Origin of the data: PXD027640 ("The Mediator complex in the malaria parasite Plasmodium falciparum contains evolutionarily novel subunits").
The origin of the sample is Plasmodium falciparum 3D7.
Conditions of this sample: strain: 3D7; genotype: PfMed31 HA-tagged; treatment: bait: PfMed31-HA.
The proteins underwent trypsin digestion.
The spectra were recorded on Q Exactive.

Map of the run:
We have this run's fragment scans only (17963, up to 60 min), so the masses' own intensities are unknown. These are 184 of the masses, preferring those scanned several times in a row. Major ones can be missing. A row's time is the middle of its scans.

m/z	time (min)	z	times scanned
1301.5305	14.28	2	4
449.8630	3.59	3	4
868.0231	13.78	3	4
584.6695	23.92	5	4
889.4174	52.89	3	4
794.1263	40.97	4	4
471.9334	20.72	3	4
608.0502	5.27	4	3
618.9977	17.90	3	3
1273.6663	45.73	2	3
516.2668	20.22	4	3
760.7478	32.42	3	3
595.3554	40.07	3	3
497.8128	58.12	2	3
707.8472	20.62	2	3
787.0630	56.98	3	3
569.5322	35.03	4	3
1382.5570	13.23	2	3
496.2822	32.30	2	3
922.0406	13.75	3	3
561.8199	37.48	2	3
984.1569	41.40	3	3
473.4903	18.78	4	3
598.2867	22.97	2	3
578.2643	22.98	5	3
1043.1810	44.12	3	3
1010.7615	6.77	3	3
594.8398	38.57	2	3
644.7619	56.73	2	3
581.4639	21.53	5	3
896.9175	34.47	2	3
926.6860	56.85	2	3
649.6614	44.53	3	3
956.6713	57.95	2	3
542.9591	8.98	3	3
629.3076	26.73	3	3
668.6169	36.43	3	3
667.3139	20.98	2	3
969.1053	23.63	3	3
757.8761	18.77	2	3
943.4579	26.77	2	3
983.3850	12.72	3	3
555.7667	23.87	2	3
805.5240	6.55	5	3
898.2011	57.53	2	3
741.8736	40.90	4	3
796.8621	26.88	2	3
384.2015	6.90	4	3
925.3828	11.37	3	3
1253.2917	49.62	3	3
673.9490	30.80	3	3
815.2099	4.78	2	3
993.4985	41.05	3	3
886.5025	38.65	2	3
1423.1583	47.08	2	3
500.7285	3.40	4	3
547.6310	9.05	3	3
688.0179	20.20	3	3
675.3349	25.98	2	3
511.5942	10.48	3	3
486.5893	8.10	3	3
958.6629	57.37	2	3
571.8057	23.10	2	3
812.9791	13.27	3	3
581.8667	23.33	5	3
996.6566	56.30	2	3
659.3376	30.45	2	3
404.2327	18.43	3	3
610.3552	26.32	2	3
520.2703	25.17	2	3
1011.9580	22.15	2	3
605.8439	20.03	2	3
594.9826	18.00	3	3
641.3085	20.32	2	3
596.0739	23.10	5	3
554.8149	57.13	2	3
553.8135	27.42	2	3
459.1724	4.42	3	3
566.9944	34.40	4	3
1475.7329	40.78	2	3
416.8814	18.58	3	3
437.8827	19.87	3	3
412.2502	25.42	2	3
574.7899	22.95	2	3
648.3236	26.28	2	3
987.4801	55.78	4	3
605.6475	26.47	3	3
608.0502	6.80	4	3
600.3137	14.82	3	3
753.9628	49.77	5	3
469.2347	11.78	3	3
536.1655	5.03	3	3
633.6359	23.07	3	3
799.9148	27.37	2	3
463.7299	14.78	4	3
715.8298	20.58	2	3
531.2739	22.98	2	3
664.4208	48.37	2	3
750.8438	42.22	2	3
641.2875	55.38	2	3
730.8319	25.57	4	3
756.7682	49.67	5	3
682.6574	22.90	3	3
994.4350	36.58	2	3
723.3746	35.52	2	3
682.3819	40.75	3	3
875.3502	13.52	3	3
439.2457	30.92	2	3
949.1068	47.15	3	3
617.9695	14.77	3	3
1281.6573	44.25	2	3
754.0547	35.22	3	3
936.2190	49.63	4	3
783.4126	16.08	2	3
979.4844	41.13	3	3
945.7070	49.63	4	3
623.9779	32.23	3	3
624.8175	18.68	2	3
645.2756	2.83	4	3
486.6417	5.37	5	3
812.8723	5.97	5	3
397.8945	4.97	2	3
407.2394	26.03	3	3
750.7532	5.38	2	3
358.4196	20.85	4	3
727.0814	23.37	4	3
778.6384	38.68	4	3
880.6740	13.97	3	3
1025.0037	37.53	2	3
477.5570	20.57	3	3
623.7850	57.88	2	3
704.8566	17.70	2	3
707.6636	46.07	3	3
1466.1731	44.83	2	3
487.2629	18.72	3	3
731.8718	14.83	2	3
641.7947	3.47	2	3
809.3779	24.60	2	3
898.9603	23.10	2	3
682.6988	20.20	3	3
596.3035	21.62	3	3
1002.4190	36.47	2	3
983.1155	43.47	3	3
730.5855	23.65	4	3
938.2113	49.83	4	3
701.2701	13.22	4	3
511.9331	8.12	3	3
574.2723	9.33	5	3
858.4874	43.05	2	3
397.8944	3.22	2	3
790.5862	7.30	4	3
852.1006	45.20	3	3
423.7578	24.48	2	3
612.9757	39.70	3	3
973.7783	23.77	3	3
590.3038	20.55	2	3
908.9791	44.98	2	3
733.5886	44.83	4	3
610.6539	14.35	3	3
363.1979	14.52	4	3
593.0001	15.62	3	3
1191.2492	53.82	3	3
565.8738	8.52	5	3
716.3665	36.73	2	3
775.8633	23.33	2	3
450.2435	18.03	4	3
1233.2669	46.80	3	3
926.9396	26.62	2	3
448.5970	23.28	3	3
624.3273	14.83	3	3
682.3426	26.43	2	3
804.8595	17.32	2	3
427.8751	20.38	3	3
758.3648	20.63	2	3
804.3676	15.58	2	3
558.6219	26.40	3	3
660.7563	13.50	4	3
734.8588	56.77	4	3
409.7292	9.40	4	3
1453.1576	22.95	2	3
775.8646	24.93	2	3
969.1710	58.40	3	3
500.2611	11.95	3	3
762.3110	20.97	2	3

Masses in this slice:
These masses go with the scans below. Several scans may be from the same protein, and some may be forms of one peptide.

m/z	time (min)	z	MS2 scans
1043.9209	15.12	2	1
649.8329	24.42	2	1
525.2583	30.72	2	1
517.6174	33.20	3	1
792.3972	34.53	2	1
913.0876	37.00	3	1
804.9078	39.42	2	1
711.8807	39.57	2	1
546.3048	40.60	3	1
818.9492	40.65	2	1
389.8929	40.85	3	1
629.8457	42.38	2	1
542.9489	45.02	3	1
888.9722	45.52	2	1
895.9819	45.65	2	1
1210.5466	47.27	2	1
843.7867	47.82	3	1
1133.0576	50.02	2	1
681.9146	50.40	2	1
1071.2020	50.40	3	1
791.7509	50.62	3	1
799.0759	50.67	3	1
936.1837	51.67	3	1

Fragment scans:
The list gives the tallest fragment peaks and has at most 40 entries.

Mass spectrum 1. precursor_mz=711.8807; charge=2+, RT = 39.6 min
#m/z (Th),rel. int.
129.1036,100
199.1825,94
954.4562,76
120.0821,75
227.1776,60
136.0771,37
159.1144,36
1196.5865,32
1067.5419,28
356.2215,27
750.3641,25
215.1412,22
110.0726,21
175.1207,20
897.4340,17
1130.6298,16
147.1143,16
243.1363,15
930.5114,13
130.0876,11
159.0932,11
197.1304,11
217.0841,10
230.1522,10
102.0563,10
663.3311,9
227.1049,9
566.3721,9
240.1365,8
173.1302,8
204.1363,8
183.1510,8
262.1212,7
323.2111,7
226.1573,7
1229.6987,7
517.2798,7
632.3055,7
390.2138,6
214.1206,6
Match: LIEIGFSC(+57.02)LNTR
Probability: 90%
Alternative assignments: none
From: Glycylpeptide N-tetradecanoyltransferase (NMT, Q8ILW6)
Assignments:
imm E: 102.0563
imm F: 120.0821
y1: 175.1207
a2: 199.1825
internal-IE-CO: 215.1412
b2: 227.1776
internal-IE: 243.1363
b3: 356.2215
y3: 390.2138
y5: 663.3311
y6: 750.3641
y7: 897.4340
y8: 954.4562
y9: 1067.5419
y10: 1196.5865

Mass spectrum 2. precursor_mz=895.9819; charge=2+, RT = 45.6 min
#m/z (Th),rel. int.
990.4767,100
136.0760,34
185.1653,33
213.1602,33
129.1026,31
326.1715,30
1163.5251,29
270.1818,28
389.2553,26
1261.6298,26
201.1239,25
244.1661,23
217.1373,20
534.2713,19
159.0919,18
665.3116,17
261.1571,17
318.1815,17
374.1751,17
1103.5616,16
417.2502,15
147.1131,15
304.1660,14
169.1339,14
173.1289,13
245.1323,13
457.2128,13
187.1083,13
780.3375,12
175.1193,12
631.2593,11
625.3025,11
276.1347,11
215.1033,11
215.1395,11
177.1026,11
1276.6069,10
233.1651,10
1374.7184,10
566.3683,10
Match: LVGFISAIPIDMC(+71.04)VNK
Probability: 75%
Alternative assignments: none
From: Glycylpeptide N-tetradecanoyltransferase (NMT, Q8ILW6), if the peptide is right
Assignments:
y1-H2O: 129.1026
y1: 147.1131
internal-IS-CO: 173.1289
a2: 185.1653
internal-IS: 201.1239
b2: 213.1602
y2: 261.1571
b3: 270.1818
internal-VGF: 304.1660
internal-GFI: 318.1815
internal-PID: 326.1715
a4: 389.2553
b4: 417.2502
internal-PIDM: 457.2128
y4: 534.2713
internal-PIDMC(+71.04): 631.2593
y5: 665.3116
y6: 780.3375
y8: 990.4767
y9: 1103.5616
y11: 1261.6298
y12: 1374.7184

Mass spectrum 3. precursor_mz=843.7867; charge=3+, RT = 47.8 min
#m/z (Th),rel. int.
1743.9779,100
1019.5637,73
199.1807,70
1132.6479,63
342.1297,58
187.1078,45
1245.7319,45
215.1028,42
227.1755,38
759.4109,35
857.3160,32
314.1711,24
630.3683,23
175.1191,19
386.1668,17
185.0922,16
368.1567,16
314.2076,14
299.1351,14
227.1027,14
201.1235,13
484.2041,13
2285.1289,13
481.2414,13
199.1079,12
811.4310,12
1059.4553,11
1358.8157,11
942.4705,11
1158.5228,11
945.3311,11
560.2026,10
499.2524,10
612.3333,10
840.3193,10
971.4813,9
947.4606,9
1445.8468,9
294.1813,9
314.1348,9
Match: LISPEDMPSNSIILFLENNVKR
Probability: 99%
Alternative assignments: none
From: ABC transporter I family member 1, putative (PF3D7_0319700, O97278)
Assignments:
y1: 175.1191
internal-SP: 185.0922
internal-PE-CO: 199.1079
a2: 199.1807
internal-IS: 201.1235
internal-PE: 227.1027
b2: 227.1755
internal-PSN: 299.1351
internal-SPE: 314.1348
b3: 314.2076
internal-PED: 342.1297
internal-PSNS: 386.1668
internal-PSNSI: 499.2524
internal-PSNSII: 612.3333
y5: 630.3683
y6: 759.4109
y8: 1019.5637
y9: 1132.6479
y10: 1245.7319
y11: 1358.8157
y12: 1445.8468
y15: 1743.9779

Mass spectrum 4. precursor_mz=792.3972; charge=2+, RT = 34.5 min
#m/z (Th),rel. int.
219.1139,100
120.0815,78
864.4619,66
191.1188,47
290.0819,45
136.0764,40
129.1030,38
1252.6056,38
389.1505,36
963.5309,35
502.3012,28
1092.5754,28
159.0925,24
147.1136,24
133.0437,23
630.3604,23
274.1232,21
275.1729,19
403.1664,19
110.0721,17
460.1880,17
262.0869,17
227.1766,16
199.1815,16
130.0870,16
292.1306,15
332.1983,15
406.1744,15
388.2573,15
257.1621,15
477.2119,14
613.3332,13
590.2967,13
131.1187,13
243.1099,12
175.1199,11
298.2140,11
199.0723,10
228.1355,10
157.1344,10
Match: FAIC(+57.02)EVAYQNIQK
Probability: 99%
Alternative assignments: none
From: ABC transporter I family member 1, putative (PF3D7_0319700, O97278)
Assignments:
imm F: 120.0815
y1-H2O: 129.1030
y1-NH3: 130.0870
imm C(cam): 133.0437
imm Y: 136.0764
y1: 147.1136
a2: 191.1188
b2: 219.1139
internal-NI: 228.1355
internal-QN: 243.1099
y2-H2O: 257.1621
internal-C(+57.02)E-CO: 262.0869
internal-IC(+57.02): 274.1232
y2: 275.1729
internal-C(+57.02)E: 290.0819
internal-YQ: 292.1306
b3: 332.1983
y3: 388.2573
internal-C(+57.02)EV: 389.1505
internal-IC(+57.02)E: 403.1664
internal-YQN: 406.1744
internal-C(+57.02)EVA: 460.1880
internal-AYQN: 477.2119
y4: 502.3012
y5-NH3: 613.3332
y5: 630.3604
y7: 864.4619
y8: 963.5309
y9: 1092.5754
y10: 1252.6056

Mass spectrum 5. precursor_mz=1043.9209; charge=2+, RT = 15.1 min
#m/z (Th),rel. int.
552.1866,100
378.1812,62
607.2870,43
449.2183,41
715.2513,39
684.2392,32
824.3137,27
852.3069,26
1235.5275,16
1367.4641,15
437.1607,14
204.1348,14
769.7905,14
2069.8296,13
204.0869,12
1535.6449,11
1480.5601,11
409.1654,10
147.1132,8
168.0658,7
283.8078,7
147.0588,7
Match: no reliable match

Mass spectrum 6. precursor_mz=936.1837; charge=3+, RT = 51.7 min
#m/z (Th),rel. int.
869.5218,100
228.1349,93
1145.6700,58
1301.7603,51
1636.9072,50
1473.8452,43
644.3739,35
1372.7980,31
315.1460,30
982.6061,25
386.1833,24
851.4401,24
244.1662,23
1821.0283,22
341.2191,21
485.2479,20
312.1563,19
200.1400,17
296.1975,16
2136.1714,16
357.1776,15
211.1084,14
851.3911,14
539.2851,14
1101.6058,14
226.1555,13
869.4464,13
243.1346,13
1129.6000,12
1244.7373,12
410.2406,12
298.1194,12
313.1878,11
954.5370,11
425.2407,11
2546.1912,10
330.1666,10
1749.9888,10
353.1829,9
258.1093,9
Match: INLESIWQAIYTAGVYLPKPISTAR as its M+2 isotope
Probability: 98%
Alternative assignments: none
From: Glycylpeptide N-tetradecanoyltransferase (NMT, Q8ILW6)
Assignments:
a2: 200.1400
b2-NH3: 211.1084
internal-PK: 226.1555
b2: 228.1349
internal-LE: 243.1346
internal-LES-H2O: 312.1563
internal-QAI: 313.1878
internal-WQ: 315.1460
internal-LES: 330.1666
b3: 341.2191
internal-NLE: 357.1776
internal-WQA: 386.1833
b5-H2O: 539.2851
y6: 644.3739
y8: 869.5218
y9: 982.6061
y10: 1145.6700
y11: 1244.7373
y12: 1301.7603
y13: 1372.7980
y14: 1473.8452
y15: 1636.9072
y16: 1749.9888
y17: 1821.0283

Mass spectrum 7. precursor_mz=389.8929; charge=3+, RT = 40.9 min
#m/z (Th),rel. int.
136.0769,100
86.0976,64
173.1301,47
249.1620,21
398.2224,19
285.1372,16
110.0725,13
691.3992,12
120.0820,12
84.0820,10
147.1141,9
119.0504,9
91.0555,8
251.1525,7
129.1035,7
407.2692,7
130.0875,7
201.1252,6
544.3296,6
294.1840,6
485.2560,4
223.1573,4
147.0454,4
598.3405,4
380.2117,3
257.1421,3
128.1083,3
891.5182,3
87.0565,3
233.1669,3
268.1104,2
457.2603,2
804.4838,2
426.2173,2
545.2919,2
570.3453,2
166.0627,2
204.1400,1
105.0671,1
Match: YISIFHLFK
Probability: 90%
Alternative assignments: none
From: ABC transporter I family member 1, putative (PF3D7_0319700, O97278)
Assignments:
imm K-NH3: 84.0820
imm L/I: 86.0976
imm H: 110.0725
imm F: 120.0820
y1-H2O: 129.1035
y1-NH3: 130.0875
imm Y: 136.0769
y1: 147.1141
internal-IS-CO: 173.1301
internal-IS: 201.1252
y3++: 204.1400
internal-HL-CO: 223.1573
a2: 249.1620
internal-HL: 251.1525
internal-FH-CO: 257.1421
internal-FH: 285.1372
y2: 294.1840
internal-IFH: 398.2224
y3: 407.2692
internal-SIFH: 485.2560
y4: 544.3296
internal-FHLF: 545.2919
y5: 691.3992
y6: 804.4838
y7: 891.5182

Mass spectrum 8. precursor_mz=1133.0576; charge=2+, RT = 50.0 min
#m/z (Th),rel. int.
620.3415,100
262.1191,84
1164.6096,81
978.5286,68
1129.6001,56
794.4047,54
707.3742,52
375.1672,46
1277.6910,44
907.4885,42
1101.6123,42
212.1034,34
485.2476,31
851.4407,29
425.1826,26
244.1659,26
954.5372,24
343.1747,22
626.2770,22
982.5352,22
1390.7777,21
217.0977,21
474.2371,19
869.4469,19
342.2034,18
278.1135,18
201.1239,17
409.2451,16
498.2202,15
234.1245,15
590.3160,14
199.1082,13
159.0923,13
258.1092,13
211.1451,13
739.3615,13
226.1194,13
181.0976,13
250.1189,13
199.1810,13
Match: FNYSSEFLLWALSSPNYVK
Probability: 90%
Alternative assignments: none
From: Glycylpeptide N-tetradecanoyltransferase (NMT, Q8ILW6)
Assignments:
imm W: 159.0923
internal-LS: 201.1239
internal-PN: 212.1034
a2: 234.1245
internal-NY-CO: 250.1189
b2: 262.1191
internal-NY: 278.1135
internal-PNY: 375.1672
y3: 409.2451
b3: 425.1826
internal-PNYV: 474.2371
y5: 620.3415
y6: 707.3742
y7: 794.4047
y8: 907.4885
y9: 978.5286
y10: 1164.6096
y11: 1277.6910
y12: 1390.7777

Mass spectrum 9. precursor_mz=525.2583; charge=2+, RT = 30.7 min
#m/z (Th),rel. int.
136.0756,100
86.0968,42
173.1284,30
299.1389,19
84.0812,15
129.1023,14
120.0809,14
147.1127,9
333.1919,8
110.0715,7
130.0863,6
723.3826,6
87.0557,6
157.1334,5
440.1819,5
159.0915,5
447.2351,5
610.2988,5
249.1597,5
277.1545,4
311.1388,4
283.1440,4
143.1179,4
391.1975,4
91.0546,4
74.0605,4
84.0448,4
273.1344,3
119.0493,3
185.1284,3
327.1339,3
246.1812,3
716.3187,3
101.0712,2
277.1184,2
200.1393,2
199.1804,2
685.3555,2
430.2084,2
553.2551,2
Match: YYLYNWK
Probability: 99%
Alternative assignments: none
From: Glycylpeptide N-tetradecanoyltransferase (NMT, Q8ILW6)
Assignments:
imm K-NH3: 84.0812
imm L/I: 86.0968
imm N: 87.0557
y1-H2O: 129.1023
y1-NH3: 130.0863
imm Y: 136.0756
y1: 147.1127
imm W: 159.0915
internal-YL-CO: 249.1597
internal-YL: 277.1545
a2: 299.1389
b2: 327.1339
y2: 333.1919
internal-LYN: 391.1975
y3-NH3: 430.2084
y3: 447.2351
y4: 610.2988
y5: 723.3826

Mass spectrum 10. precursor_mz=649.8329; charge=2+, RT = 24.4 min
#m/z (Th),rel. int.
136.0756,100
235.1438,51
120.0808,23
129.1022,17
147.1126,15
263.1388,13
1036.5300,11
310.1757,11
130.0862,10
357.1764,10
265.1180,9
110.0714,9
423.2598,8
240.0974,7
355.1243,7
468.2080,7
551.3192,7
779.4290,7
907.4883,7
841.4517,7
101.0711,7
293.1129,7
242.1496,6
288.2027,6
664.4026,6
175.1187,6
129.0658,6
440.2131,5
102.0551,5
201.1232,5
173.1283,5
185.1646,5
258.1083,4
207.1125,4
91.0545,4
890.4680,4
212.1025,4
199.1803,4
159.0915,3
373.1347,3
Match: VYEQDIQLYK
Probability: 99%
Alternative assignments: none
From: ABC transporter I family member 1, putative (PF3D7_0319700, O97278)
Assignments:
imm Q: 101.0711
imm E: 102.0551
y1-H2O: 129.1022
y1-NH3: 130.0862
imm Y: 136.0756
y1: 147.1126
a2: 235.1438
internal-EQ-H2O: 240.0974
internal-IQ: 242.1496
internal-EQ: 258.1083
b2: 263.1388
internal-YE-CO: 265.1180
internal-YE: 293.1129
y2: 310.1757
internal-EQD-H2O: 355.1243
internal-QDI: 357.1764
internal-EQD: 373.1347
y3: 423.2598
y4: 551.3192
y5: 664.4026
y6: 779.4290
y7-NH3: 890.4680
y7: 907.4883
y8: 1036.5300

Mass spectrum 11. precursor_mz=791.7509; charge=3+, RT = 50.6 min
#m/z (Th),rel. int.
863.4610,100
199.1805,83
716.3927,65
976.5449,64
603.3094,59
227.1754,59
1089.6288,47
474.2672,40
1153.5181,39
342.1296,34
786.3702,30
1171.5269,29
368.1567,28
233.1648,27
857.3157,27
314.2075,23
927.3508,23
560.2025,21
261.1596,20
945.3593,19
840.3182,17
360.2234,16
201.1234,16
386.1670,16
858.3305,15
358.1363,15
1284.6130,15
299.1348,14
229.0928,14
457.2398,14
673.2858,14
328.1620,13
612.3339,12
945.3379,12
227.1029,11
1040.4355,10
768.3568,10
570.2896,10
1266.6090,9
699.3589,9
Relative to scan 3, the neutral mass is about 156.11 Da lighter. Recurring here: that scan's b2 and b3. Shifted by that mass: scan 3's y5 to 474.2672 (y4 here), y6 to 603.3094 (y5 here), y8 to 863.4610 (y7 here), y9 to 976.5449 (y8 here), y10 to 1089.6288 (y9 here).
Match: LISPEDMPSNSIILFLENNVK
Probability: 99%
Alternative assignments: none
From: ABC transporter I family member 1, putative (PF3D7_0319700, O97278)
Assignments:
a2: 199.1805
internal-IS: 201.1234
internal-PE: 227.1029
b2: 227.1754
internal-NN: 229.0928
internal-LF-CO: 233.1648
internal-LF: 261.1596
internal-PSN: 299.1348
b3: 314.2075
internal-NNV: 328.1620
internal-PED: 342.1296
internal-ENN: 358.1363
y3: 360.2234
internal-PSNS: 386.1670
y4-NH3: 457.2398
y4: 474.2672
y5: 603.3094
internal-PSNSII: 612.3339
y6: 716.3927
b7-H2O: 768.3568
b7: 786.3702
y7: 863.4610
y8: 976.5449
y9: 1089.6288
b11-H2O: 1153.5181
b11: 1171.5269
b12-H2O: 1266.6090
b12: 1284.6130

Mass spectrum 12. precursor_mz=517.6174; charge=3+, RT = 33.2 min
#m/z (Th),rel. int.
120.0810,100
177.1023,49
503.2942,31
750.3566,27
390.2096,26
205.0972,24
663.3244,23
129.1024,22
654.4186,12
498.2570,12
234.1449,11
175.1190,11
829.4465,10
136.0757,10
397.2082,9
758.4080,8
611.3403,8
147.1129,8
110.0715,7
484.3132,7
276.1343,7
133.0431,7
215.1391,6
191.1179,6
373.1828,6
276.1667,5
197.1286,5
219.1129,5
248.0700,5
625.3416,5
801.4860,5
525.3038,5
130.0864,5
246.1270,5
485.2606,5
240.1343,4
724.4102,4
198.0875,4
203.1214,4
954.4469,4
Against scan 1, this peptide measures about 128.08 Da heavier. Shared peaks include scan 1's y1, y3, y5, y6 and y8. Moved by the same mass: scan 1's b3 to 484.3132 (b4 here).
Match: KLIEIGFSC(+57.02)LNTR
Probability: 99%
Alternative assignments: none
From: Glycylpeptide N-tetradecanoyltransferase (NMT, Q8ILW6)
Assignments:
imm F: 120.0810
imm C(cam): 133.0431
y1: 175.1190
internal-GF-CO: 177.1023
internal-GF: 205.0972
b4-NH3++: 234.1449
internal-SC(+57.02): 248.0700
y2: 276.1667
y3-NH3: 373.1828
y3: 390.2096
b4: 484.3132
y4: 503.2942
b6: 654.4186
y5: 663.3244
y6: 750.3566
b7: 801.4860
y8: 954.4469

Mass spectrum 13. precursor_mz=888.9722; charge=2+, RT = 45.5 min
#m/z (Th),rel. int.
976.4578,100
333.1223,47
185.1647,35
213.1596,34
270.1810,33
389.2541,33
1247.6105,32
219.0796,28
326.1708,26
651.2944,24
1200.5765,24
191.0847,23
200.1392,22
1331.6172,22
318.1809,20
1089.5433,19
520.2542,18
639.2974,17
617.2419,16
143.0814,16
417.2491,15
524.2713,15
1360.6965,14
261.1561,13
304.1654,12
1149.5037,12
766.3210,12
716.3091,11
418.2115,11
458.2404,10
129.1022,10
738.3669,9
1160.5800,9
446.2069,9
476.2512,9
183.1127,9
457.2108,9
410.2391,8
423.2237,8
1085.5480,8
Match: LVGFISAIPIDMC(+57.02)VNK
Probability: 99%
Alternative assignments: none
From: Glycylpeptide N-tetradecanoyltransferase (NMT, Q8ILW6)
Assignments:
y1-H2O: 129.1022
a2: 185.1647
b2: 213.1596
y2: 261.1561
b3: 270.1810
internal-VGF: 304.1654
internal-GFI: 318.1809
internal-PID: 326.1708
a4: 389.2541
b4: 417.2491
internal-PIDM: 457.2108
y4: 520.2542
internal-PIDMC(+57.02): 617.2419
y5: 651.2944
internal-PIDMC(+57.02)V: 716.3091
y6: 766.3210
y8: 976.4578
y9: 1089.5433
y10: 1160.5800
y11: 1247.6105
y12: 1360.6965

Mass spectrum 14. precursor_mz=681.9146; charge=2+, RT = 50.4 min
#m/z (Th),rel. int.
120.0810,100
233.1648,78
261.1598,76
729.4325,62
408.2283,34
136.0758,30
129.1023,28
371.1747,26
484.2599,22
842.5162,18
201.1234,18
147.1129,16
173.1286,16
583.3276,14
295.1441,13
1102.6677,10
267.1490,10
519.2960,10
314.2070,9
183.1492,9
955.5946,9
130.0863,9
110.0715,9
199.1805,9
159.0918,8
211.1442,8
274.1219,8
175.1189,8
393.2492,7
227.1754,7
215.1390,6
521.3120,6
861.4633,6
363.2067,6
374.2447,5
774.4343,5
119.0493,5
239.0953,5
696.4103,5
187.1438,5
Match: IFFLIPLC(+57.02)LVK
Probability: 99%
Alternative assignments: none
From: ubiquitinyl hydrolase 1 (PF3D7_1408700, Q8IM09)
Assignments:
imm F: 120.0810
y1-H2O: 129.1023
y1-NH3: 130.0863
y1: 147.1129
internal-IP-CO: 183.1492
internal-LI-CO: 199.1805
internal-IP: 211.1442
internal-LI: 227.1754
a2: 233.1648
b2: 261.1598
internal-FF-CO: 267.1490
internal-LC(+57.02): 274.1219
internal-FF: 295.1441
internal-PLC(+57.02): 371.1747
internal-FLI: 374.2447
b3: 408.2283
internal-IPLC(+57.02): 484.2599
y4: 519.2960
b4: 521.3120
internal-PLC(+57.02)LV: 583.3276
y6: 729.4325
y7: 842.5162
y8: 955.5946
y9: 1102.6677

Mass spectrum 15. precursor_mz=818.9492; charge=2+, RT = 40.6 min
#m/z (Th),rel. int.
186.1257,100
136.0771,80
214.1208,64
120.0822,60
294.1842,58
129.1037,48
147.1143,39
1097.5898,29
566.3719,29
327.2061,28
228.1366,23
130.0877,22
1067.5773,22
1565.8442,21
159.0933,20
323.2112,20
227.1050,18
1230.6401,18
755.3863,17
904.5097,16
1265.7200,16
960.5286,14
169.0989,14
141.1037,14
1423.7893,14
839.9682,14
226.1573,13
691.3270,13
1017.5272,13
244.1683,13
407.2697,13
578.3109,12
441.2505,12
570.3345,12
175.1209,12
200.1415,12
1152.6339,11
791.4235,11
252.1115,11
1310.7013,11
Match: NVLNVHNLYYIFK
Probability: 99%
Alternative assignments: none
From: ABC transporter I family member 1, putative (PF3D7_0319700, O97278)
Assignments:
imm F: 120.0822
y1-H2O: 129.1037
y1-NH3: 130.0877
imm Y: 136.0771
y1: 147.1143
a2: 186.1257
internal-LN-CO: 200.1415
b2: 214.1208
internal-LN: 228.1366
internal-HN: 252.1115
y2: 294.1842
b3: 327.2061
y3: 407.2697
b4: 441.2505
y4: 570.3345
b7: 791.4235
b8: 904.5097
y7: 960.5286
b9: 1067.5773
y8: 1097.5898
b10: 1230.6401
y10: 1310.7013
y11: 1423.7893

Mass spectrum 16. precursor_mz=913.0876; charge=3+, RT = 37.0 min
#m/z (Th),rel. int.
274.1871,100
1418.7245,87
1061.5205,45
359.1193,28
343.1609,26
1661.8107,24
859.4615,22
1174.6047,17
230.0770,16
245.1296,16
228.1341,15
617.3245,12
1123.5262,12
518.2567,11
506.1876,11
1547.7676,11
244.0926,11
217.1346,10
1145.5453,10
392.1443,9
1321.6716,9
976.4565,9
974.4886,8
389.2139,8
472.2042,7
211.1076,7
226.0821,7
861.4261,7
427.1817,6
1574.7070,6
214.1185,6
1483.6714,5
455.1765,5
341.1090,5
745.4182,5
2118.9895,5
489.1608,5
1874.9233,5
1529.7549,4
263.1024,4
Match: INDEFDENVNEPFISDNKVEDVR
Probability: 99%
Alternative assignments: none
From: Glycylpeptide N-tetradecanoyltransferase (NMT, Q8ILW6)
Assignments:
b2-NH3: 211.1076
internal-NV: 214.1185
internal-PF-CO: 217.1346
internal-EN-H2O: 226.0821
b2: 228.1341
internal-ND: 230.0770
internal-EN: 244.0926
internal-PF: 245.1296
internal-FD: 263.1024
y2: 274.1871
internal-NDE-H2O: 341.1090
b3: 343.1609
internal-NDE: 359.1193
y3: 389.2139
internal-DEF: 392.1443
b4-NH3: 455.1765
b4: 472.2042
internal-NDEF: 506.1876
y4: 518.2567
y5: 617.3245
y6: 745.4182
y7: 859.4615
y8: 974.4886
y9: 1061.5205
y10: 1174.6047
y11: 1321.6716
y12: 1418.7245
y13-H2O: 1529.7549
y13: 1547.7676
y14: 1661.8107
y16: 1874.9233
y18: 2118.9895

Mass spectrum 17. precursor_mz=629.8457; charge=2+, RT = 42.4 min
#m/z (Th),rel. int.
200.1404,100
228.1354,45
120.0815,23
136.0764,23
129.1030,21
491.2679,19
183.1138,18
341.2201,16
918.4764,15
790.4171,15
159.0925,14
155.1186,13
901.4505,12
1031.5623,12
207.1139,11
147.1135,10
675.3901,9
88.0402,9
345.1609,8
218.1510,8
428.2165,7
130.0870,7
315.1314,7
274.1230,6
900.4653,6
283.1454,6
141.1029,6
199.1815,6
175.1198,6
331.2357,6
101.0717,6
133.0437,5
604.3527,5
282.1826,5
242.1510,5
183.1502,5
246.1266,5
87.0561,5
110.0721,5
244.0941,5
Match: NLIQDAIC(+57.02)LAK
Probability: 99%
Alternative assignments: none
From: Glycylpeptide N-tetradecanoyltransferase (NMT, Q8ILW6)
Assignments:
a1: 87.0561
imm D: 88.0402
imm Q: 101.0717
y1-H2O: 129.1030
y1-NH3: 130.0870
imm C(cam): 133.0437
y1: 147.1135
a2: 200.1404
y2: 218.1510
b2: 228.1354
internal-IQ: 242.1510
internal-QD: 244.0941
internal-IC(+57.02)-CO: 246.1266
internal-IC(+57.02): 274.1230
internal-QDA: 315.1314
y3: 331.2357
b3: 341.2201
internal-AIC(+57.02): 345.1609
internal-IQDA: 428.2165
y4: 491.2679
y5: 604.3527
y6: 675.3901
y7: 790.4171
y8-H2O: 900.4653
y8-NH3: 901.4505
y8: 918.4764
y9: 1031.5623

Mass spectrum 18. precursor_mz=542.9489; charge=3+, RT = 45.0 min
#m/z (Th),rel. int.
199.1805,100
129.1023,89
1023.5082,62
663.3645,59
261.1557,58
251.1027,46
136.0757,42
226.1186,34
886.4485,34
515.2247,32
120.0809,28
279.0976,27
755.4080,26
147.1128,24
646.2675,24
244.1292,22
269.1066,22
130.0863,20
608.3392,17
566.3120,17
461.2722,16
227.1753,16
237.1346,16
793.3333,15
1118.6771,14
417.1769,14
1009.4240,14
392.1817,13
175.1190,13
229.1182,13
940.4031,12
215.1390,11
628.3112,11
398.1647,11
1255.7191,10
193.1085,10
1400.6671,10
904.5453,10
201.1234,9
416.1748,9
Match: IIDYVHMFFSINK
Probability: 99%
Alternative assignments: none
From: ABC transporter I family member 1, putative (PF3D7_0319700, O97278)
Assignments:
imm F: 120.0809
y1-H2O: 129.1023
y1-NH3: 130.0863
imm Y: 136.0757
y1: 147.1128
a2: 199.1805
internal-SI: 201.1234
b2: 227.1753
internal-ID: 229.1182
internal-VH: 237.1346
y2-NH3: 244.1292
internal-DY-CO: 251.1027
y2: 261.1557
internal-HM: 269.1066
internal-DY: 279.0976
internal-IDY: 392.1817
internal-HMF: 416.1748
y4: 461.2722
internal-DYVH: 515.2247
y5: 608.3392
y6: 755.4080
y7: 886.4485
y8: 1023.5082
y11: 1400.6671

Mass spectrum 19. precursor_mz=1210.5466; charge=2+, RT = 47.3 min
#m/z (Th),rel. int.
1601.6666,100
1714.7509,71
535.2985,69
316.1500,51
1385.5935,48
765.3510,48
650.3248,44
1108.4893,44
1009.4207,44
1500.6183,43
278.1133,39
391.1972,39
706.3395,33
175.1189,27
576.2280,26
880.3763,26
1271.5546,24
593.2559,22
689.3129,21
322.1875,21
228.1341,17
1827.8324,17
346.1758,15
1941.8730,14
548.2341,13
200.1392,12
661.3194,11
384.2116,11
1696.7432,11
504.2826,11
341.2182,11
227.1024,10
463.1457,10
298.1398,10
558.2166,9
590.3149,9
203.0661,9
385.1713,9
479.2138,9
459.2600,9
Match: SDIYNLLTDNYVEDDDNVFR
Probability: 99%
Alternative assignments: none
From: Glycylpeptide N-tetradecanoyltransferase (NMT, Q8ILW6)
Assignments:
y1: 175.1189
internal-NL-CO: 200.1392
b2: 203.0661
internal-NL: 228.1341
internal-YN: 278.1133
b3-H2O: 298.1398
b3: 316.1500
y2: 322.1875
internal-NLL: 341.2182
internal-IYN: 391.1972
b4: 479.2138
internal-IYNL: 504.2826
y4: 535.2985
b5-NH3: 576.2280
b5: 593.2559
y5: 650.3248
b6-NH3: 689.3129
b6: 706.3395
y6: 765.3510
y7: 880.3763
y8: 1009.4207
y9: 1108.4893
y10: 1271.5546
y11: 1385.5935
y12: 1500.6183
y13: 1601.6666
y14-H2O: 1696.7432
y14: 1714.7509
y15: 1827.8324
y16: 1941.8730

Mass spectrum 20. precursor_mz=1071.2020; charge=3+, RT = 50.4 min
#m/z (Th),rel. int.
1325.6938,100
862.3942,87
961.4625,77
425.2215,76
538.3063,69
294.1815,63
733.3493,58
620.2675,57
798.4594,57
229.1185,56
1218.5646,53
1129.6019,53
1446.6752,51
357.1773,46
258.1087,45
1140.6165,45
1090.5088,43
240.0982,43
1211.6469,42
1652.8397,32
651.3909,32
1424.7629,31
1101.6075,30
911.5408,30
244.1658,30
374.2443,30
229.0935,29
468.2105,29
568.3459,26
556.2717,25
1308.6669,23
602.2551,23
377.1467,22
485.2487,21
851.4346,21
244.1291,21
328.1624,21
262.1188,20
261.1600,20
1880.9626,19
Match: FNDKDIEVEQIDINNVNANDIFLLMFK
Probability: 99%
Alternative assignments: none
From: ABC transporter I family member 1, putative (PF3D7_0319700, O97278)
Assignments:
internal-NN: 229.0935
internal-DI: 229.1185
internal-EQ-H2O: 240.0982
internal-DK: 244.1291
internal-EQ: 258.1087
internal-IF: 261.1600
b2: 262.1188
y2: 294.1815
internal-NNV: 328.1624
internal-VEQ: 357.1773
internal-IFL: 374.2443
b3: 377.1467
y3: 425.2215
y4: 538.3063
b5-H2O: 602.2551
b5: 620.2675
y5: 651.3909
b6: 733.3493
y6: 798.4594
b7: 862.3942
y7: 911.5408
b8: 961.4625
b9: 1090.5088
y9: 1140.6165
y10: 1211.6469
b10: 1218.5646
y11-NH3: 1308.6669
y11: 1325.6938
y12: 1424.7629
b12: 1446.6752
y14: 1652.8397
y16: 1880.9626

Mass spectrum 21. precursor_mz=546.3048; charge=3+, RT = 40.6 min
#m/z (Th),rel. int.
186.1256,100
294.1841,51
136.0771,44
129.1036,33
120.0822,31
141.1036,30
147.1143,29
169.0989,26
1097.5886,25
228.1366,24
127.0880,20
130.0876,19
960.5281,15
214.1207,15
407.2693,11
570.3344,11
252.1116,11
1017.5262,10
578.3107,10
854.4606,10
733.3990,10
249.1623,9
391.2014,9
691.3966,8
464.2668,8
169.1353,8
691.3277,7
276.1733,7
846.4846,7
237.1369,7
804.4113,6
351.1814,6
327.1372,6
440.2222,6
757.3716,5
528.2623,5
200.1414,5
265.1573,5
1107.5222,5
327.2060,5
Same neutral mass as scan 15, in a different charge state and at about the same time. The peaks in common include that scan's b2, b3, y1, y2, y3, y4, y7 and y8.
Match: NVLNVHNLYYIFK
Probability: 90%
Alternative assignments: none
From: ABC transporter I family member 1, putative (PF3D7_0319700, O97278)
Assignments:
imm F: 120.0822
y1-H2O: 129.1036
y1-NH3: 130.0876
imm Y: 136.0771
y1: 147.1143
a2: 186.1256
internal-LN-CO: 200.1414
b2: 214.1207
internal-LN: 228.1366
internal-VH: 237.1369
internal-HN: 252.1116
y2-H2O: 276.1733
y2: 294.1841
internal-YY: 327.1372
b3: 327.2060
internal-NVH: 351.1814
internal-NLY: 391.2014
y3: 407.2693
internal-LYY: 440.2222
internal-LNVH: 464.2668
internal-HNLY: 528.2623
y4: 570.3344
y5: 733.3990
y6: 846.4846
y7: 960.5281
y8: 1097.5886

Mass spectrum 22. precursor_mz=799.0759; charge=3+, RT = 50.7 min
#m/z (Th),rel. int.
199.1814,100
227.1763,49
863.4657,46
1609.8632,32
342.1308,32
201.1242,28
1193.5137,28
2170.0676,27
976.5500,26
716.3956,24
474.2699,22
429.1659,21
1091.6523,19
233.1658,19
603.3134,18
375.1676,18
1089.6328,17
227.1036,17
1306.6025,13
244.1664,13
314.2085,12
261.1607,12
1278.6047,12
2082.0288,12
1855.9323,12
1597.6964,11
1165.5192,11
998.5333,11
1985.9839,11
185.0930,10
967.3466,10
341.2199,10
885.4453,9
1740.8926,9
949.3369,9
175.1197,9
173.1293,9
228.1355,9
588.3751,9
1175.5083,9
Match: not identified

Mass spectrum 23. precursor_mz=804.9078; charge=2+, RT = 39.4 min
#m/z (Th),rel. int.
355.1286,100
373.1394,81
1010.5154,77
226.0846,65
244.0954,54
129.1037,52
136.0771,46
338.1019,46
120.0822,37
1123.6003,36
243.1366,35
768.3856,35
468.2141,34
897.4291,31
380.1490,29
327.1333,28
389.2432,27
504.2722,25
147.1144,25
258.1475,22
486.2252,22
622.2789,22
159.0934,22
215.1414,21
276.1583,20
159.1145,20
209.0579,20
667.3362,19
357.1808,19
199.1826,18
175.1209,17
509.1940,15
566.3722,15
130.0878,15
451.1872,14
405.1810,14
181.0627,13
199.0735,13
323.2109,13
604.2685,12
Match: ENELILETYDIEK
Probability: 90%
Alternative assignments: none
From: ABC transporter I family member 1, putative (PF3D7_0319700, O97278)
Assignments:
y1-H2O: 129.1037
y1-NH3: 130.0878
imm Y: 136.0771
y1: 147.1144
internal-EL-CO: 215.1414
b2-H2O: 226.0846
internal-EL: 243.1366
b2: 244.0954
y2-H2O: 258.1475
y2: 276.1583
b3-H2O: 355.1286
internal-NEL: 357.1808
b3: 373.1394
internal-TYD: 380.1490
y3: 389.2432
b4-H2O: 468.2141
b4: 486.2252
y4: 504.2722
internal-ETYD: 509.1940
y5: 667.3362
y6: 768.3856
y7: 897.4291
y8: 1010.5154
y9: 1123.6003

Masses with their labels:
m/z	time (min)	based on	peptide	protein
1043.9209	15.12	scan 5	not assigned	-
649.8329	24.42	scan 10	VYEQDIQLYK	ABC transporter I family member 1, putative (O97278)
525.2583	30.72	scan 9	YYLYNWK	NMT
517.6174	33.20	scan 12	KLIEIGFSC(+57.02)LNTR	NMT
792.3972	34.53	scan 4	FAIC(+57.02)EVAYQNIQK	ABC transporter I family member 1, putative (O97278)
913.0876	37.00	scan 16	INDEFDENVNEPFISDNKVEDVR	NMT
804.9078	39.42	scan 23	ENELILETYDIEK	ABC transporter I family member 1, putative (O97278)
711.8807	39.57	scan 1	LIEIGFSC(+57.02)LNTR	NMT
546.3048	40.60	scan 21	NVLNVHNLYYIFK	ABC transporter I family member 1, putative (O97278)
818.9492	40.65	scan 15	NVLNVHNLYYIFK	ABC transporter I family member 1, putative (O97278)
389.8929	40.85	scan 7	YISIFHLFK	ABC transporter I family member 1, putative (O97278)
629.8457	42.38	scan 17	NLIQDAIC(+57.02)LAK	NMT
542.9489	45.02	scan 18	IIDYVHMFFSINK	ABC transporter I family member 1, putative (O97278)
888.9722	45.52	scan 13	LVGFISAIPIDMC(+57.02)VNK	NMT
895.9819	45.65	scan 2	LVGFISAIPIDMC(+71.04)VNK (uncertain)	NMT, if the peptide is right
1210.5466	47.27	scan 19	SDIYNLLTDNYVEDDDNVFR	NMT
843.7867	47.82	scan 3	LISPEDMPSNSIILFLENNVKR	ABC transporter I family member 1, putative (O97278)
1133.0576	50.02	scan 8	FNYSSEFLLWALSSPNYVK	NMT
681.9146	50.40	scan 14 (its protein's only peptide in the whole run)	IFFLIPLC(+57.02)LVK	ubiquitinyl hydrolase 1 (Q8IM09) (rests on one peptide)
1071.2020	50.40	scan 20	FNDKDIEVEQIDINNVNANDIFLLMFK	ABC transporter I family member 1, putative (O97278)
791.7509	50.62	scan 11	LISPEDMPSNSIILFLENNVK	ABC transporter I family member 1, putative (O97278)
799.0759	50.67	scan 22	not assigned	-
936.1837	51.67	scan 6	INLESIWQAIYTAGVYLPKPISTAR as its M+2 isotope	NMT

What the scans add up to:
- Scans 1, 6, 8, 9, 12, 13, 16, 17 and 19: 9 peptides of Glycylpeptide N-tetradecanoyltransferase (NMT, Q8ILW6). These scans cover residues 39-61, 85-123, 137-152, 186-210, 220-232, 347-357 and 390-396 of its 410 residues. Scan 2 may belong here too.
- Scans 3, 4, 7, 10, 11, 15, 18, 20, 21 and 23: 9 peptides of ABC transporter I family member 1, putative (PF3D7_0319700, O97278). These scans cover residues 2699-2708, 2801-2813, 2918-2930, 2958-2992, 3038-3059 and 3104-3130 of its 3133 residues.